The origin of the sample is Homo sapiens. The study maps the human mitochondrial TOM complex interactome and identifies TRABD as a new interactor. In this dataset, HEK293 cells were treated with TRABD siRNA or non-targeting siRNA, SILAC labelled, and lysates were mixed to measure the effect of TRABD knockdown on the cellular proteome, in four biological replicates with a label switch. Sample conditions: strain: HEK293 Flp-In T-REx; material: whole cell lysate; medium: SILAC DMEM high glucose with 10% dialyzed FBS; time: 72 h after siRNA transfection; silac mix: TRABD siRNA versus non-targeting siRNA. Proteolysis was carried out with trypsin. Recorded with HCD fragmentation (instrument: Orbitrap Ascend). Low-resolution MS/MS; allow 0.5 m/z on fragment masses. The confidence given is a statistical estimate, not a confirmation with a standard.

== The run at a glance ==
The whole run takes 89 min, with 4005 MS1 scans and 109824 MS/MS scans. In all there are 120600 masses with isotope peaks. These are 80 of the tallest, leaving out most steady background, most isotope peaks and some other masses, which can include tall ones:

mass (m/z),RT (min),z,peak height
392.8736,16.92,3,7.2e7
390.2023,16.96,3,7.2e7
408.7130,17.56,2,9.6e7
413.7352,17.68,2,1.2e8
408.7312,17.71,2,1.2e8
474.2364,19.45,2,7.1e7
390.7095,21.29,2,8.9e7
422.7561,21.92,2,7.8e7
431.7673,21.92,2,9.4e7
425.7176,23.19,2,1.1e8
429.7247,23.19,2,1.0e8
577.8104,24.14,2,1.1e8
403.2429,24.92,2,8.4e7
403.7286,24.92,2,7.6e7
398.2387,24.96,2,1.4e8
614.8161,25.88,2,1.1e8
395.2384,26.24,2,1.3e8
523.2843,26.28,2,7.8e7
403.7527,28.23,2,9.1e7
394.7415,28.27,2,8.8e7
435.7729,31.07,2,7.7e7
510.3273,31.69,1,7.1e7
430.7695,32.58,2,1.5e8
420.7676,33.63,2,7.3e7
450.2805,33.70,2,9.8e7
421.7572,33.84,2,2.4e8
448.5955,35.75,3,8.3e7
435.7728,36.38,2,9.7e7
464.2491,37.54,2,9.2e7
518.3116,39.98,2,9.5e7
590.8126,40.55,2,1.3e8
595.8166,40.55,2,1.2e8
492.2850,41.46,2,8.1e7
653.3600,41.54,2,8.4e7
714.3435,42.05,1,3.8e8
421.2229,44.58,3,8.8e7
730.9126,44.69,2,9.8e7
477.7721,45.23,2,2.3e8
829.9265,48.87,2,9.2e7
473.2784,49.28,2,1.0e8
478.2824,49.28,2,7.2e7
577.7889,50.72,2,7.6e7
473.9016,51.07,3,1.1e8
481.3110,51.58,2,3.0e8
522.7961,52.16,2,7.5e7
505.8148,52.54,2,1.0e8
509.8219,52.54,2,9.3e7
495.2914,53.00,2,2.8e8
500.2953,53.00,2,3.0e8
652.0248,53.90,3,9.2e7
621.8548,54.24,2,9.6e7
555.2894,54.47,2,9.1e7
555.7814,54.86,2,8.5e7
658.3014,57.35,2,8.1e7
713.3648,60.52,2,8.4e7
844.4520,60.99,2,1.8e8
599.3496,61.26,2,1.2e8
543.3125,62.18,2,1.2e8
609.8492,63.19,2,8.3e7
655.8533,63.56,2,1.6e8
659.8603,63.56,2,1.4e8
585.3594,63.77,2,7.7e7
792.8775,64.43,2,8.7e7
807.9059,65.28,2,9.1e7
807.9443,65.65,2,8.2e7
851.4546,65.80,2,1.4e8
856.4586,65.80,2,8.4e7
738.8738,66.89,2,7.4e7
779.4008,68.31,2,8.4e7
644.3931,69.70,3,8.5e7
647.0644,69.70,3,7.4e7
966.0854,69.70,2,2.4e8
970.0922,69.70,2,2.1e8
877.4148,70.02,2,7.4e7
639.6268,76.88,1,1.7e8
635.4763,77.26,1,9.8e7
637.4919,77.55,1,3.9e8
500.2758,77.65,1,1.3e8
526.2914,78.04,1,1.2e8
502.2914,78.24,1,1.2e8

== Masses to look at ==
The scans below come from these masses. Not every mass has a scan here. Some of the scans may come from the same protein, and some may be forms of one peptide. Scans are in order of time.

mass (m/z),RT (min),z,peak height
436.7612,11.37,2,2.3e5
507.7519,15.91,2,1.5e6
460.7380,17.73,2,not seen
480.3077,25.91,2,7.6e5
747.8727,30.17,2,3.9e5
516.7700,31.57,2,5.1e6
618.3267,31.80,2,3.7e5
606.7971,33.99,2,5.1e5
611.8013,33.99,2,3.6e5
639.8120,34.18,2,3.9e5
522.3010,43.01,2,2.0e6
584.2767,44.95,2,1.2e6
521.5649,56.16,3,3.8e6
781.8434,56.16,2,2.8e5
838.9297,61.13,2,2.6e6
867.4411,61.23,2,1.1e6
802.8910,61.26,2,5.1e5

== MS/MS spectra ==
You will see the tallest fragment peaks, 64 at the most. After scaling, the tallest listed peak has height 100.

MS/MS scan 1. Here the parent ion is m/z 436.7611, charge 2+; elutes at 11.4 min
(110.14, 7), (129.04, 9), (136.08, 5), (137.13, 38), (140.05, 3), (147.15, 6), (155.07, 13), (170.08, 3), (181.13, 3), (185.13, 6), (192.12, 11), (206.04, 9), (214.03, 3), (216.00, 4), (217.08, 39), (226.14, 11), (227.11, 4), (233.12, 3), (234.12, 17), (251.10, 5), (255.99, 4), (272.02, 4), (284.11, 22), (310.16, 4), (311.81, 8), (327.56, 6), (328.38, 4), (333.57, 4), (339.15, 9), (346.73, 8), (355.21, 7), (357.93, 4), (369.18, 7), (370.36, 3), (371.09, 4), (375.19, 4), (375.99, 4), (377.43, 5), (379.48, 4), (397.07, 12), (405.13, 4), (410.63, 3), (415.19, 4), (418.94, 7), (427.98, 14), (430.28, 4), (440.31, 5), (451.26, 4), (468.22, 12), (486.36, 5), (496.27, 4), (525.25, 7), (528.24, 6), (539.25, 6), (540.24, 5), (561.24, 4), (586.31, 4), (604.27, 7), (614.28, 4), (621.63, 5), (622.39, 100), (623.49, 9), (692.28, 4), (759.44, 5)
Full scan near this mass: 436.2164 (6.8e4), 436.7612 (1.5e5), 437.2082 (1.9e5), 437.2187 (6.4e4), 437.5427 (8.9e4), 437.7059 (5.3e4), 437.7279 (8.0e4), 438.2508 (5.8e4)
Rank 1: NK[Label:13C(6)15N(2)]PGEIAK[Label:13C(6)15N(2)] (high, 99%)
Protein: Serine/threonine-protein kinase VRK1 (VRK1, Q99986)
Fragment assignments: 137.13 [y1-H2O] | 155.07 [y1] | 226.14 [y2] | 233.12 [b2-H2O] | 234.12 [b2-NH3] | 251.10 [b2] | 311.81 [y6++] | 339.15 [y3] | 405.13 [b4] | 427.98 [precursor-H2O++] | 468.22 [y4] | 525.25 [y5] | 604.27 [y6-H2O] | 622.39 [y6] | 623.49 [y6 13C]

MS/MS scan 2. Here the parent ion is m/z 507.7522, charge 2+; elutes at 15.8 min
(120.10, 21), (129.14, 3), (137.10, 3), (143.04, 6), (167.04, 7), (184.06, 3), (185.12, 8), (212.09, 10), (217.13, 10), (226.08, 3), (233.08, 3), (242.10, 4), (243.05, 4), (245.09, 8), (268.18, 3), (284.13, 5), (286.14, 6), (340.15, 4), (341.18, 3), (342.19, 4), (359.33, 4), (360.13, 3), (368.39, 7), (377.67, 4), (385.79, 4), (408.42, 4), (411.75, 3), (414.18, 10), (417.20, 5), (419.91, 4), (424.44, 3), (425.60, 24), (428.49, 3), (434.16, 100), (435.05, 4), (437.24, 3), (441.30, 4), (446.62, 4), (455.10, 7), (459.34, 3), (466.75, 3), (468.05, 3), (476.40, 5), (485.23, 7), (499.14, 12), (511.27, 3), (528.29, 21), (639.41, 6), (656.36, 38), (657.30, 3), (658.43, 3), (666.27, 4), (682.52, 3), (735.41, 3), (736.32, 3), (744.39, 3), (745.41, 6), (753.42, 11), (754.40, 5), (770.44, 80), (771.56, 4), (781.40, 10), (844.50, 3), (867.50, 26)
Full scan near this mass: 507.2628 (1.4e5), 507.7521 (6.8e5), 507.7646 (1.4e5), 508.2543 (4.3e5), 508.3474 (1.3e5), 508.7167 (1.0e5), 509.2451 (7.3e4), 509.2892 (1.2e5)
Rank 1: FPNQNQTR[Label:13C(6)15N(4)] (high, 99%)
Protein: Cytochrome c oxidase subunit 6B1 (COX6B1, P14854)
Fragment assignments: 185.12 [y1] | 217.13 [a2] | 245.09 [b2] | 268.18 [y2-H2O] | 286.14 [y2] | 342.19 [b3-NH3] | 414.18 [y3] | 434.16 [y7++] | 511.27 [y4-NH3] | 528.29 [y4] | 639.41 [y5-NH3] | 656.36 [y5] | 657.30 [y5 13C] | 753.42 [y6-NH3] | 754.40 [y6-NH3 13C] | 770.44 [y6] | 771.56 [y6 13C] | 867.50 [y7]

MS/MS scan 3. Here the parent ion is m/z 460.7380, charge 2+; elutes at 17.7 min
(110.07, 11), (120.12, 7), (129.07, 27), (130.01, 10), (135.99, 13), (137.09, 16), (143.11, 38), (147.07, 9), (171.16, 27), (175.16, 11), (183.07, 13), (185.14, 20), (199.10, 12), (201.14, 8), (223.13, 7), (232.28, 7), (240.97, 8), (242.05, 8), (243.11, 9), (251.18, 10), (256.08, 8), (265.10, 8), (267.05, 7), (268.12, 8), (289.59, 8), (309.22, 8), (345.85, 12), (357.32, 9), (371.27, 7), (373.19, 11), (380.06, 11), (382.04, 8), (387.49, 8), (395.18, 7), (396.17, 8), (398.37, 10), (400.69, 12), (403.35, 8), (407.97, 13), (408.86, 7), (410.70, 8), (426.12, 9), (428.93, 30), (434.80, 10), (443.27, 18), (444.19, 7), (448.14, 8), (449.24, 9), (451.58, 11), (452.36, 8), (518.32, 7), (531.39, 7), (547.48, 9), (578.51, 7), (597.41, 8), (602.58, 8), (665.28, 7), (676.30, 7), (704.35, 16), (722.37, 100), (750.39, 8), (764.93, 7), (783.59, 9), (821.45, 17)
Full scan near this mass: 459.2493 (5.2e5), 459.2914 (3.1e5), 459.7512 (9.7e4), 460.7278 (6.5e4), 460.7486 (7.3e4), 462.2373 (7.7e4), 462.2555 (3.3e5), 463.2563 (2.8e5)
Rank 1: VVGSEYTR[Label:13C(6)15N(4)] (high, 99%)
Protein: MAU2 chromatid cohesion factor homolog (MAU2, Q9Y6X3)
Fragment assignments: 135.99 [Imm-Y] | 171.16 [a2] | 185.14 [y1] | 199.10 [b2] | 256.08 [b3] | 268.12 [y2-H2O] | 449.24 [y3] | 665.28 [y5] | 704.35 [y6-H2O] | 722.37 [y6] | 821.45 [y7]

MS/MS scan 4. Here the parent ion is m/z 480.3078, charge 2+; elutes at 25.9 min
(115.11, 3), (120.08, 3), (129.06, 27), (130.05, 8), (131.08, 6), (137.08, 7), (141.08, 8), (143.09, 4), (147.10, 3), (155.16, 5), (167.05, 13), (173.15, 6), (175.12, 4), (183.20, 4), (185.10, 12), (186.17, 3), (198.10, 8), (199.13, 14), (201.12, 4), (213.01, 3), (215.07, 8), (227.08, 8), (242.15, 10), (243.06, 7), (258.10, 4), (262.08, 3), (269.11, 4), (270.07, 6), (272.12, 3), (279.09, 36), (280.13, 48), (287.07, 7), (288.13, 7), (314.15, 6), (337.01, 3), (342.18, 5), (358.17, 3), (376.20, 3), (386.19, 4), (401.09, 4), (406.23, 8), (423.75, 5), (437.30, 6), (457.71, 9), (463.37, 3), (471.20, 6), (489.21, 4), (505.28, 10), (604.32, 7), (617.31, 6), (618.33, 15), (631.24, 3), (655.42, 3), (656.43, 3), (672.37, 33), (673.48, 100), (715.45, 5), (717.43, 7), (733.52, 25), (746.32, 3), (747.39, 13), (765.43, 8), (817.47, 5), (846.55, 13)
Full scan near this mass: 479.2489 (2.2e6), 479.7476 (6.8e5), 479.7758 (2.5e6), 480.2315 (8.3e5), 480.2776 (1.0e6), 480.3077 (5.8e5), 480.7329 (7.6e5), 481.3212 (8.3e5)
Rank 1: ILEVVK[Label:13C(6)15N(2)]DK[Label:13C(6)15N(2)] (high, 99%)
Protein: Cytochrome c oxidase subunit 5A, mitochondrial (COX5A, P20674)
Fragment assignments: 137.08 [y1-H2O] | 155.16 [y1] | 199.13 [a2] | 227.08 [b2] | 270.07 [y2] | 406.23 [y3] | 423.75 [y7++] | 437.30 [b4-H2O] | 505.28 [y4] | 604.32 [y5] | 672.37 [b6-H2O] | 673.48 [b6-NH3] | 715.45 [y6-H2O] | 733.52 [y6] | 846.55 [y7]

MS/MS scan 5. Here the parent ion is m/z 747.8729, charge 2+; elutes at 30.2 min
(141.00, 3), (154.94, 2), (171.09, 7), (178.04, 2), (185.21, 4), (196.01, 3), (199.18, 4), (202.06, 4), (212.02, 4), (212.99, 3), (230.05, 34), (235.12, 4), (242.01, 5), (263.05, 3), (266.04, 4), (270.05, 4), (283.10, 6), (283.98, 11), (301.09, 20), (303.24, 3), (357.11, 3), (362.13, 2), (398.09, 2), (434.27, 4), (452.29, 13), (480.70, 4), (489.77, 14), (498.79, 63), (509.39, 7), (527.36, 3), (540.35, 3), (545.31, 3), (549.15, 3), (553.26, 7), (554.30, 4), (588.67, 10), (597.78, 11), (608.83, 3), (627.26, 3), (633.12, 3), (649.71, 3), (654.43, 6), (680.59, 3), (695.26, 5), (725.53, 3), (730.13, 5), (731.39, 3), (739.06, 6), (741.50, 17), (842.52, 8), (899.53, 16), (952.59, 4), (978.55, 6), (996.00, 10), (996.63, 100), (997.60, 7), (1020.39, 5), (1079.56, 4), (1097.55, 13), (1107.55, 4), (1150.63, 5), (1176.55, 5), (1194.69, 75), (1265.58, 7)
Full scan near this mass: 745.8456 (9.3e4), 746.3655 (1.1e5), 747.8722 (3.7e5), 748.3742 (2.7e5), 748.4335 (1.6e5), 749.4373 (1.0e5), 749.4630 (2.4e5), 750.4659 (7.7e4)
Rank 1: NDAPTPGTSTTPGLR[Label:13C(6)15N(4)] (high, 99%)
Protein: Transducin-like enhancer protein 3 (TLE3, Q04726)
Fragment assignments: 185.21 [y1] | 202.06 [a2] | 212.02 [b2-H2O] | 230.05 [b2] | 283.10 [b3-H2O] | 283.98 [b3-NH3] | 301.09 [b3] | 398.09 [b4] | 434.27 [y4-H2O] | 452.29 [y4] | 489.77 [y10-H2O++] | 498.79 [y10++] | 553.26 [y5] | 597.78 [y12++] | 654.43 [y6] | 739.06 [precursor-H2O++] | 741.50 [y7] | 842.52 [y8] | 899.53 [y9] | 978.55 [y10-H2O] | 996.63 [y10] | 997.60 [y10 13C] | 1079.56 [y11-H2O] | 1097.55 [y11] | 1176.55 [y12-H2O] | 1194.69 [y12] | 1265.58 [y13]

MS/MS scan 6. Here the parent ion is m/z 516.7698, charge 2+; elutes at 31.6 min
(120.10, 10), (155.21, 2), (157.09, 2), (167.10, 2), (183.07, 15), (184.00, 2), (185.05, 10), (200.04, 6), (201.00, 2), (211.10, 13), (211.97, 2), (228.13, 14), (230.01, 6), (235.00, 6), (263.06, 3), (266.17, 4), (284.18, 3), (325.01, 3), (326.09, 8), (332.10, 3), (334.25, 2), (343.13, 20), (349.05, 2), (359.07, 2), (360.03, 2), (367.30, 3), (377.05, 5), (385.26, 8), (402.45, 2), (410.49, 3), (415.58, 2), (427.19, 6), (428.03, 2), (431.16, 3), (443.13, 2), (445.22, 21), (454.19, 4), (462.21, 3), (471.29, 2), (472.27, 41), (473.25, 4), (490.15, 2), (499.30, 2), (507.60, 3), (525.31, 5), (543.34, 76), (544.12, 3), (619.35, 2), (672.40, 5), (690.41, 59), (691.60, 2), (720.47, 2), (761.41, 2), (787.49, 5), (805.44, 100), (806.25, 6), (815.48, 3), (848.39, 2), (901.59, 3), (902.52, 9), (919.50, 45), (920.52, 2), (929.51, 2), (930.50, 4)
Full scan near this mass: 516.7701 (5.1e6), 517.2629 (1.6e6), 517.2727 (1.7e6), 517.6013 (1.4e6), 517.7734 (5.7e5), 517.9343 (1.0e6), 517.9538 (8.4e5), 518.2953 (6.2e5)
Rank 1: LNDFASTVR[Label:13C(6)15N(4)] (high, 99%)
Protein: Cytochrome c oxidase subunit 5A, mitochondrial (COX5A, P20674)
Fragment assignments: 120.10 [Imm-F] | 167.10 [y1-H2O] | 185.05 [y1] | 211.10 [b2-NH3] | 228.13 [b2] | 266.17 [y2-H2O] | 284.18 [y2] | 326.09 [b3-NH3] | 343.13 [b3] | 367.30 [y3-H2O] | 385.26 [y3] | 454.19 [y4-H2O] | 462.21 [a4] | 472.27 [y4] | 525.31 [y5-H2O] | 543.34 [y5] | 672.40 [y6-H2O] | 690.41 [y6] | 691.60 [y6 13C] | 787.49 [y7-H2O] | 805.44 [y7] | 806.25 [y7 13C] | 848.39 [b8] | 902.52 [y8-NH3] | 919.50 [y8] | 920.52 [y8 13C]

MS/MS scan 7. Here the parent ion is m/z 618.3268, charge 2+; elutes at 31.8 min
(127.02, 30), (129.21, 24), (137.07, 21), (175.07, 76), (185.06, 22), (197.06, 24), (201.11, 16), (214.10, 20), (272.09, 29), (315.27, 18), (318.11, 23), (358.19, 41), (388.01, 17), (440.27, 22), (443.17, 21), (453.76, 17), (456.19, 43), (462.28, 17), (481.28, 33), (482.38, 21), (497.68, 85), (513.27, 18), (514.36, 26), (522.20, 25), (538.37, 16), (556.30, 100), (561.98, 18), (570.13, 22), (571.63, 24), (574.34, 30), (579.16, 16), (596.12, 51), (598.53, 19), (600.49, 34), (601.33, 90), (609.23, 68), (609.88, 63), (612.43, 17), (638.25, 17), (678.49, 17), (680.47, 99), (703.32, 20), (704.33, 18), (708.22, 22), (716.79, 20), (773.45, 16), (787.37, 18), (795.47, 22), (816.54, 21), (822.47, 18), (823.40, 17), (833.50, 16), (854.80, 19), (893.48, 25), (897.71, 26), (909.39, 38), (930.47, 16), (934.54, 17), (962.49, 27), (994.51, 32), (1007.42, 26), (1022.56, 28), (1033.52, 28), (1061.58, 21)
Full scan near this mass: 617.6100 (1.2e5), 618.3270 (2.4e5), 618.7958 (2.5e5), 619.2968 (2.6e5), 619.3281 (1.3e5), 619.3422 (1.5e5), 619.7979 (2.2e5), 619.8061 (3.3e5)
Rank 1: [Carbamidomethyl]-RLNDFASTVR (fairly high, 85%)
Protein: Cytochrome c oxidase subunit 5A, mitochondrial (COX5A, P20674)
Fragment assignments: 175.07 [y1] | 214.10 [b1] | 358.19 [y3-NH3] | 462.28 [y4] | 538.37 [b4-H2O] | 556.30 [b4] | 609.23 [precursor-H2O++] | 680.47 [y6] | 703.32 [b5] | 795.47 [y7] | 909.39 [y8] | 962.49 [b8] | 1022.56 [y9] | 1033.52 [a9] | 1061.58 [b9]

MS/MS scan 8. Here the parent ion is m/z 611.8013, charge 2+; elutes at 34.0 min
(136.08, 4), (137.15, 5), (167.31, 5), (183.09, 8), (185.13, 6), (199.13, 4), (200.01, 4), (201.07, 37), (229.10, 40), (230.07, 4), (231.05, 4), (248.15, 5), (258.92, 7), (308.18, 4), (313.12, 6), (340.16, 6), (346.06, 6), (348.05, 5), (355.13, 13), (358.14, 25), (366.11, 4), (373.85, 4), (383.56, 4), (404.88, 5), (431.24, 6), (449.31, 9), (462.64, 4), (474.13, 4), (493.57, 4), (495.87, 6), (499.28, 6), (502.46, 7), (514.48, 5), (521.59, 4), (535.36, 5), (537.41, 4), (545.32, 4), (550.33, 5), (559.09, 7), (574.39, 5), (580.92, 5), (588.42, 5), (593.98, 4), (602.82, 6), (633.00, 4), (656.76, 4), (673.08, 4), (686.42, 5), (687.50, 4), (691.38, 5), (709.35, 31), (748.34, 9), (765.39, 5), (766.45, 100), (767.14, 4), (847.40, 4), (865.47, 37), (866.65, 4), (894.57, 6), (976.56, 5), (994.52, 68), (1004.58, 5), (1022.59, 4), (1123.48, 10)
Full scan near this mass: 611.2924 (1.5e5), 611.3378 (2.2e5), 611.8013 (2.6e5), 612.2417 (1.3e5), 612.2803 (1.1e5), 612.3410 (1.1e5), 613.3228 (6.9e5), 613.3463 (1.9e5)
Rank 1: VEEVGPYTYR[Label:13C(6)15N(4)] (high, 99%)
Protein: Lysosome membrane protein 2 (SCARB2, Q14108)
Fragment assignments: 136.08 [Imm-Y] | 185.13 [y1] | 201.07 [a2] | 229.10 [b2] | 340.16 [b3-H2O] | 348.05 [y2] | 355.13 [y5++] | 358.14 [b3] | 431.24 [y3-H2O] | 449.31 [y3] | 602.82 [precursor-H2O++] | 691.38 [y5-H2O] | 709.35 [y5] | 748.34 [y6-H2O] | 766.45 [y6] | 865.47 [y7] | 866.65 [y7 13C] | 976.56 [y8-H2O] | 994.52 [y8] | 1123.48 [y9]

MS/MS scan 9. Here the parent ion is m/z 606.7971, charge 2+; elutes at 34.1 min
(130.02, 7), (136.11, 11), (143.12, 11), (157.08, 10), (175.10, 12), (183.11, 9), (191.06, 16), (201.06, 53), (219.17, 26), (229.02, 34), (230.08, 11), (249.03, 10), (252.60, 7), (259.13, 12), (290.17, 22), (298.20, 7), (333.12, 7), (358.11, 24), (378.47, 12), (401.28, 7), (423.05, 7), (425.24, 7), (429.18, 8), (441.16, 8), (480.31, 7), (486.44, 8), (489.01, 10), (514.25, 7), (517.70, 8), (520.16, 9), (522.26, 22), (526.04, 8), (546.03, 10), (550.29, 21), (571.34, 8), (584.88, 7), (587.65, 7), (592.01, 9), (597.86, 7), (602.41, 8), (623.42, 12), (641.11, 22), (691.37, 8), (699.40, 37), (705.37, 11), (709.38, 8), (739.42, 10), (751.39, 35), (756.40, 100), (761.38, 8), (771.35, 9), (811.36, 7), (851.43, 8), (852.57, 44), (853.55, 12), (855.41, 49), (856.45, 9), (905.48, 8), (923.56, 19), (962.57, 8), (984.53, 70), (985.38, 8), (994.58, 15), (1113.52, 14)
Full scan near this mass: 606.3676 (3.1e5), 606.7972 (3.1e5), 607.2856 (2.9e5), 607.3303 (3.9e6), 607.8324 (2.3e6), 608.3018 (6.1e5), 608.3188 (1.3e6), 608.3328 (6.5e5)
Against scan 8, this peptide measures about 10.01 Da lighter. The peaks in common include that scan's b2 and b3. Shifted by that mass: that scan's y1 to 175.10, y5 to 699.40, y6 to 756.40, y7 to 855.41, y8 to 984.53.
Rank 1: VEEVGPYTYR (high, 99%)
Protein: Lysosome membrane protein 2 (SCARB2, Q14108)
Fragment assignments: 136.11 [Imm-Y] | 157.08 [y1-H2O] | 175.10 [y1] | 201.06 [a2] | 229.02 [b2] | 358.11 [b3] | 429.18 [a4] | 514.25 [b5] | 597.86 [precursor-H2O++] | 602.41 [y4] | 699.40 [y5] | 756.40 [y6] | 855.41 [y7] | 856.45 [y7 13C] | 984.53 [y8] | 985.38 [y8 13C] | 1113.52 [y9]

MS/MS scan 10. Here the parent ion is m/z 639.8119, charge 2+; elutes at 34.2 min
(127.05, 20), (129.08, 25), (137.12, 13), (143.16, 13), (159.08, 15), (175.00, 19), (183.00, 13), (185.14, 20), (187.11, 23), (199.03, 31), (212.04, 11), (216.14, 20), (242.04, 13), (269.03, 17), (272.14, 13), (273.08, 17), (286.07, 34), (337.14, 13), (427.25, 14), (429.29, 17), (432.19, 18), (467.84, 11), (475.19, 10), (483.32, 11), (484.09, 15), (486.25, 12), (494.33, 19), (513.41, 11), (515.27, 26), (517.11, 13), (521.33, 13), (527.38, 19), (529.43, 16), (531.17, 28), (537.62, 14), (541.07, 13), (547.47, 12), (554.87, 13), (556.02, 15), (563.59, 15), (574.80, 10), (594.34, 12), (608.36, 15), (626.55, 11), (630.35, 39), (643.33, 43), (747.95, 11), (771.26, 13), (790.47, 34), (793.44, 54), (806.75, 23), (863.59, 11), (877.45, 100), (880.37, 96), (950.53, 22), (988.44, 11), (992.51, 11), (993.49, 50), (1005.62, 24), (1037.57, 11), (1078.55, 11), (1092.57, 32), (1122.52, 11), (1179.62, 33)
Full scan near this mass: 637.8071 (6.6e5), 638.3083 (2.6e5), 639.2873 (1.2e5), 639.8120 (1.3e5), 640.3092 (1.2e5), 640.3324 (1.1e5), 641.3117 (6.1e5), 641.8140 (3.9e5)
Rank 1: VSSQSFSEIER[Label:13C(6)15N(4)] (high, 99%)
Protein: ADP-ribosylation factor GTPase-activating protein 2 (ARFGAP2, Q8N6H7)
Fragment assignments: 159.08 [a2] | 185.14 [y1] | 187.11 [b2] | 427.25 [y3] | 608.36 [a6] | 630.35 [precursor-H2O++] | 643.33 [y5] | 790.47 [y6] | 877.45 [y7] | 988.44 [y8-NH3] | 1005.62 [y8] | 1092.57 [y9] | 1179.62 [y10]

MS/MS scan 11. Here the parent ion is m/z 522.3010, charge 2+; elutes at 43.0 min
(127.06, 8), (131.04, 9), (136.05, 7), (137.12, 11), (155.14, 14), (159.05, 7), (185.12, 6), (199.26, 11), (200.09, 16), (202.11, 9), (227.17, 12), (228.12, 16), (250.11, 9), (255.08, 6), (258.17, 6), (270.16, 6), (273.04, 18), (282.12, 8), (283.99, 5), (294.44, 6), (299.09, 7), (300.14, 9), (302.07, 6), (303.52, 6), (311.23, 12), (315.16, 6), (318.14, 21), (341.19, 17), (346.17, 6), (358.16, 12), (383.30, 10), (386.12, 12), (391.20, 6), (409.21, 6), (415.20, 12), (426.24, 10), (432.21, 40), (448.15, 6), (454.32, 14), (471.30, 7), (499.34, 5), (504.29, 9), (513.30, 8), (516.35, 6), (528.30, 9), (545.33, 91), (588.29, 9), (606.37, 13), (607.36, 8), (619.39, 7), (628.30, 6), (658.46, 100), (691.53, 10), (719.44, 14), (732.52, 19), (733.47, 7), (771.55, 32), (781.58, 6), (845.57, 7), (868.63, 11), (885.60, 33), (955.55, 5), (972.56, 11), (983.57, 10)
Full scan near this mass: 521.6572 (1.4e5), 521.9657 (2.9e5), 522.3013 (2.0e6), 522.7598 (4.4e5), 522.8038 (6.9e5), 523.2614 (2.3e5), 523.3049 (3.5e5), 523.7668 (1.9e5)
Rank 1: ASNLLLNYK[Label:13C(6)15N(2)] (high, 99%)
Protein: Serine/threonine-protein kinase VRK1 (VRK1, Q99986)
Fragment assignments: 131.04 [a2] | 136.05 [Imm-Y] | 137.12 [y1-H2O] | 155.14 [y1] | 159.05 [b2] | 255.08 [b3-H2O] | 273.04 [b3] | 300.14 [y2-H2O] | 318.14 [y2] | 386.12 [b4] | 415.20 [y3-NH3] | 432.21 [y3] | 471.30 [a5] | 499.34 [b5] | 513.30 [precursor-H2O++] | 528.30 [y4-NH3] | 545.33 [y4] | 658.46 [y5] | 771.55 [y6] | 885.60 [y7] | 955.55 [y8-NH3] | 972.56 [y8]

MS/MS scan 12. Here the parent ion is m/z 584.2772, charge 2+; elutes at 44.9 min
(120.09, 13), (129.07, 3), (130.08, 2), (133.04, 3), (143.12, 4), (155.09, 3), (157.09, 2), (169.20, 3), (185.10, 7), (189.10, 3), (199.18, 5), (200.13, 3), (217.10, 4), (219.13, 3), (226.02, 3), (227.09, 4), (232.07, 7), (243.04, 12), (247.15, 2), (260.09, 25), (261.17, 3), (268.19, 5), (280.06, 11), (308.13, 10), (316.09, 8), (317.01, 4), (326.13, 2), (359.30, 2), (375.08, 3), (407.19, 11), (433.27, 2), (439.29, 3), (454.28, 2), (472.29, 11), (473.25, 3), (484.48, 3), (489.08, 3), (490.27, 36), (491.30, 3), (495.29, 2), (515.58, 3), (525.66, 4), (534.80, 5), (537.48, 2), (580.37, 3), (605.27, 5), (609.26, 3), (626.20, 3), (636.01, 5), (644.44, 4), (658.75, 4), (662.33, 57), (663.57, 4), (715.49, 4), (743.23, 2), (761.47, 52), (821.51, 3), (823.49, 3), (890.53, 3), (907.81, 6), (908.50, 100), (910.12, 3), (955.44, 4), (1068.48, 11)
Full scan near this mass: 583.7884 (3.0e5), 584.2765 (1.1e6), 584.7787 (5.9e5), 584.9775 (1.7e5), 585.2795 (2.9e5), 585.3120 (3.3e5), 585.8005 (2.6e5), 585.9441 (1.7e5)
Rank 1: VC[Carbamidomethyl]FVGDGFTR[Label:13C(6)15N(4)] (high, 99%)
Protein: Ribosome biogenesis protein NSA2 homolog (NSA2, O95478)
Fragment assignments: 120.09 [Imm-F] | 185.10 [y1] | 232.07 [a2] | 243.04 [b2-NH3] | 260.09 [b2] | 268.19 [y2-H2O] | 407.19 [b3] | 433.27 [y3] | 472.29 [y4-H2O] | 490.27 [y4] | 491.30 [y4 13C] | 534.80 [y9++] | 605.27 [y5] | 662.33 [y6] | 761.47 [y7] | 890.53 [y8-H2O] | 908.50 [y8] | 955.44 [a9] | 1068.48 [y9]

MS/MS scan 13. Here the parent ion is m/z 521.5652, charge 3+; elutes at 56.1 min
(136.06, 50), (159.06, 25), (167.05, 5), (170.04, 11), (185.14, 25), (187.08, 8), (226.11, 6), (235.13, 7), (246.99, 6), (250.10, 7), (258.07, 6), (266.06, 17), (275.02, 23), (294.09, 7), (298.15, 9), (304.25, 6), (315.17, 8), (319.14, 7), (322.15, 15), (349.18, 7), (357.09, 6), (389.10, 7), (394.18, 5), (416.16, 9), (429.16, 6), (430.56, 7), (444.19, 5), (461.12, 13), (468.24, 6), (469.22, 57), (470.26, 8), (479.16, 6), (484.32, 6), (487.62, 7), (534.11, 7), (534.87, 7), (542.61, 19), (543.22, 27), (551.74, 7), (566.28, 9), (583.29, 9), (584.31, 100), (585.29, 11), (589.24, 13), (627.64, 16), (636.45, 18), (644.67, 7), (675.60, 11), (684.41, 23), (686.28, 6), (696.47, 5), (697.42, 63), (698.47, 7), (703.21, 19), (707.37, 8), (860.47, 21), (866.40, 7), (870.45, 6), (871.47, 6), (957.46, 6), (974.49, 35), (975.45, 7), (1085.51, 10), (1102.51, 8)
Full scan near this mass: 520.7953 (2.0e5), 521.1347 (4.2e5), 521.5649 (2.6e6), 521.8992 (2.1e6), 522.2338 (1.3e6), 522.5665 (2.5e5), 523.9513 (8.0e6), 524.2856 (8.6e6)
Rank 1: NC[Carbamidomethyl]WQNYLDFHR[Label:13C(6)15N(4)] (high, 99%)
Protein: Cytochrome c oxidase subunit 6B1 (COX6B1, P14854)
Fragment assignments: 136.06 [Imm-Y] | 159.06 [Imm-W] | 167.05 [y1-H2O] | 185.14 [y1] | 235.13 [y3++] | 258.07 [b2-NH3] | 275.02 [b2] | 304.25 [y2-H2O] | 322.15 [y2] | 349.18 [y5++] | 444.19 [b3-NH3] | 461.12 [b3] | 469.22 [y3] | 470.26 [y3 13C] | 543.22 [y8-NH3++ or y8-H2O++] | 551.74 [y8++] | 566.28 [y4-H2O] | 584.31 [y4] | 585.29 [y4 13C] | 589.24 [b4] | 686.28 [b5-NH3] | 697.42 [y5] | 698.47 [y5 13C] | 703.21 [b5] | 860.47 [y6] | 866.40 [b6] | 957.46 [y7-NH3] | 974.49 [y7] | 975.45 [y7 13C] | 1085.51 [y8-NH3] | 1102.51 [y8]

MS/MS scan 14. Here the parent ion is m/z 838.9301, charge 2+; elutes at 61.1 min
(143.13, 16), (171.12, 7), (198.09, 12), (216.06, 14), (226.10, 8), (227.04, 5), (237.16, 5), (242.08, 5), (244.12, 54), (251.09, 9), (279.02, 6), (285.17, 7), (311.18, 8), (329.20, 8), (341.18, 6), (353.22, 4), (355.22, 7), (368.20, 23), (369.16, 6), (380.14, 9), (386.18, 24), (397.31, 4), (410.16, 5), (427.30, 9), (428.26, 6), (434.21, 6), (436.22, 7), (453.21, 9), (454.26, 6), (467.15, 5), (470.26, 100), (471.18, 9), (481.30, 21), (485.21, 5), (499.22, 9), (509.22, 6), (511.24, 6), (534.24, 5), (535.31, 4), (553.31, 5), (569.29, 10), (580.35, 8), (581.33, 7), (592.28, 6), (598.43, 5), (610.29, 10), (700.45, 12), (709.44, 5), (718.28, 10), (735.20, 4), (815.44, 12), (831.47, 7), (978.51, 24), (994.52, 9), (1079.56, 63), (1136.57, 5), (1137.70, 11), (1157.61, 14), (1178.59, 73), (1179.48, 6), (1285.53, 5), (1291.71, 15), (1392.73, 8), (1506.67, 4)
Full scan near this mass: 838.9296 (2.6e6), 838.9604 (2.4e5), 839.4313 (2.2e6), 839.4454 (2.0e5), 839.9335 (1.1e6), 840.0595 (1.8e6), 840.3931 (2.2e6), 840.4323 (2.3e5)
Rank 1: GINTLVTYDMVPEPK (high, 99%)
Protein: Cytochrome c oxidase subunit 5A, mitochondrial (COX5A, P20674)
Fragment assignments: 143.13 [a2] | 171.12 [b2] | 226.10 [y2-H2O] | 244.12 [y2] | 285.17 [b3] | 355.22 [y3-H2O] | 368.20 [b4-H2O] | 386.18 [b4] | 453.21 [y4-NH3] | 470.26 [y4] | 471.18 [y4 13C] | 481.30 [b5-H2O] | 499.22 [b5] | 569.29 [y5] | 580.35 [b6-H2O] | 598.43 [b6] | 700.45 [y6] | 815.44 [y7] | 978.51 [y8] | 1079.56 [y9] | 1178.59 [y10] | 1179.48 [y10 13C] | 1291.71 [y11] | 1392.73 [y12] | 1506.67 [y13]

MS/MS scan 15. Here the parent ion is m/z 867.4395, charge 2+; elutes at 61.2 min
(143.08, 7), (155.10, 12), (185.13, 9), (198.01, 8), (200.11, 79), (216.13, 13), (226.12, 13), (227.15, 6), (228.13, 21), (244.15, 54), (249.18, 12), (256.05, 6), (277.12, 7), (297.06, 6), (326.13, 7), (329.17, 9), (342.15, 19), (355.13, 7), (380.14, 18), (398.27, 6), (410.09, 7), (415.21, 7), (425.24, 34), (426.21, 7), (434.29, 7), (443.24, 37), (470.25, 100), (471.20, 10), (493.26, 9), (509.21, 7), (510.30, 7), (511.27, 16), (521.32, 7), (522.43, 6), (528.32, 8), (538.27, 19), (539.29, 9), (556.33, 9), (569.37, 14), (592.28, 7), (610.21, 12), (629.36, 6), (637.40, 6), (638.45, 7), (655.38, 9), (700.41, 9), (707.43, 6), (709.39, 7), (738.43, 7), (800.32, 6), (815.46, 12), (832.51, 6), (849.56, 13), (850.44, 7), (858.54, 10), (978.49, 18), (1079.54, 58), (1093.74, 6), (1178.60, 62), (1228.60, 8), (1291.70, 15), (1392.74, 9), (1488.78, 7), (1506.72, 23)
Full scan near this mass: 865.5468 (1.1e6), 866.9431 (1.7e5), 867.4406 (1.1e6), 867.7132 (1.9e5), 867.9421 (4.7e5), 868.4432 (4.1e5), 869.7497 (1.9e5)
Against scan 14, the neutral mass is about 57.02 Da heavier. Recurring here: that scan's y6, y7, y8, y9, y10, y11, y12 and y13. Shifted by that mass: scan 14's b2 to 228.13, b3 to 342.15, b4 to 443.24, b5 to 556.33, b6 to 655.38.
Rank 1: [Carbamidomethyl]-GINTLVTYDMVPEPK (low, 60%)
Protein: Cytochrome c oxidase subunit 5A, mitochondrial (COX5A, P20674), if the peptide is right
Fragment assignments: 200.11 [a2] | 226.12 [y2-H2O] | 228.13 [b2] | 244.15 [y2] | 342.15 [b3] | 355.13 [y3-H2O] | 415.21 [a4] | 425.24 [b4-H2O] | 443.24 [b4] | 470.25 [y4] | 471.20 [y4 13C] | 528.32 [a5] | 538.27 [b5-H2O] | 556.33 [b5] | 569.37 [y5] | 637.40 [b6-H2O] | 638.45 [b6-NH3] | 655.38 [b6] | 700.41 [y6] | 738.43 [b7-H2O] | 815.46 [y7] | 858.54 [precursor-H2O++] | 978.49 [y8] | 1079.54 [y9] | 1178.60 [y10] | 1291.70 [y11] | 1392.74 [y12] | 1488.78 [y13-H2O] | 1506.72 [y13]

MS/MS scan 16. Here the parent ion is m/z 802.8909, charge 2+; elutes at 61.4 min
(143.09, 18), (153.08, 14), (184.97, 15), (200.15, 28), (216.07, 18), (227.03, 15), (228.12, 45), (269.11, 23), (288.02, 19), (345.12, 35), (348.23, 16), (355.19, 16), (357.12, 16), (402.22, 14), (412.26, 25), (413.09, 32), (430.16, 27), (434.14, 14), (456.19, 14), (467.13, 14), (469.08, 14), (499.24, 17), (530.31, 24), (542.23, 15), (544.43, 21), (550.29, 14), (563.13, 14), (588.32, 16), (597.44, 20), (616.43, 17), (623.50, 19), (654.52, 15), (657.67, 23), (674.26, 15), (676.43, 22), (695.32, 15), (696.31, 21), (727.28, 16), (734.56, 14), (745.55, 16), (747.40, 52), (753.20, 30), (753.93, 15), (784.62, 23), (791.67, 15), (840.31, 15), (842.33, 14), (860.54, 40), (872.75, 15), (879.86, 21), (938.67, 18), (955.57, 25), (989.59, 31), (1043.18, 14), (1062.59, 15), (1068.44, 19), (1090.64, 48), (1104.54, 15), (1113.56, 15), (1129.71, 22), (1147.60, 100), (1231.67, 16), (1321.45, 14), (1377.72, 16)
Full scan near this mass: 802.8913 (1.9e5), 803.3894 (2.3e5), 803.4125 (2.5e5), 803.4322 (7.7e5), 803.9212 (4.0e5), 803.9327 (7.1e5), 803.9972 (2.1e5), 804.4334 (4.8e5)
Rank 1: GGDDLGTEIANTLYR[Label:13C(6)15N(4)] (high, 99%)
Protein: Exosome complex component RRP42 (EXOSC7, Q15024)
Fragment assignments: 345.12 [b4] | 348.23 [y2] | 430.16 [a5] | 588.32 [a7] | 616.43 [b7] | 676.43 [y5] | 727.28 [b8-H2O] | 747.40 [y6] | 860.54 [y7] | 989.59 [y8] | 1090.64 [y9] | 1147.60 [y10]

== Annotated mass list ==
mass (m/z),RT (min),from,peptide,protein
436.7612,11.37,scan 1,NK[Label:13C(6)15N(2)]PGEIAK[Label:13C(6)15N(2)],VRK1
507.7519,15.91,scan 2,FPNQNQTR[Label:13C(6)15N(4)],COX6B1
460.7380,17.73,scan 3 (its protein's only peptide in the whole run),VVGSEYTR[Label:13C(6)15N(4)],MAU2 (rests on one peptide)
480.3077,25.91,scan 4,ILEVVK[Label:13C(6)15N(2)]DK[Label:13C(6)15N(2)],COX5A
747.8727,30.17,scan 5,NDAPTPGTSTTPGLR[Label:13C(6)15N(4)],TLE3
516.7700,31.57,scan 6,LNDFASTVR[Label:13C(6)15N(4)],COX5A
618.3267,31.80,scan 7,[Carbamidomethyl]-RLNDFASTVR,COX5A
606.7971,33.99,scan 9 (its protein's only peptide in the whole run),VEEVGPYTYR,SCARB2 (rests on one peptide)
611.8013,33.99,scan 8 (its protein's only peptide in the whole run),VEEVGPYTYR[Label:13C(6)15N(4)],SCARB2 (rests on one peptide)
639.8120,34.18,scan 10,VSSQSFSEIER[Label:13C(6)15N(4)],ARFGAP2
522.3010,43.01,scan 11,ASNLLLNYK[Label:13C(6)15N(2)],VRK1
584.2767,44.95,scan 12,VC[Carbamidomethyl]FVGDGFTR[Label:13C(6)15N(4)],NSA2
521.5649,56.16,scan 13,NC[Carbamidomethyl]WQNYLDFHR[Label:13C(6)15N(4)],COX6B1
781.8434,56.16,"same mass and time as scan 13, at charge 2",NC[Carbamidomethyl]WQNYLDFHR[Label:13C(6)15N(4)],COX6B1
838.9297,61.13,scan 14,GINTLVTYDMVPEPK,COX5A
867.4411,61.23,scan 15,[Carbamidomethyl]-GINTLVTYDMVPEPK (uncertain),"COX5A, if the peptide is right"
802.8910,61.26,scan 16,GGDDLGTEIANTLYR[Label:13C(6)15N(4)],EXOSC7

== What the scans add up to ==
- Scans 1 and 11: 2 peptides of Serine/threonine-protein kinase VRK1 (VRK1, Q99986). These scans cover residues 180-188 and 294-301 of its 396 residues.
- Scans 2 and 13: 2 peptides of Cytochrome c oxidase subunit 6B1 (COX6B1, P14854). These scans cover residues 21-39 of its 86 residues.
- Scans 4, 6, 7 and 14: 4 peptides of Cytochrome c oxidase subunit 5A, mitochondrial (COX5A, P20674). These scans cover residues 73-87 and 98-115 of its 150 residues. Scan 15 may belong here too.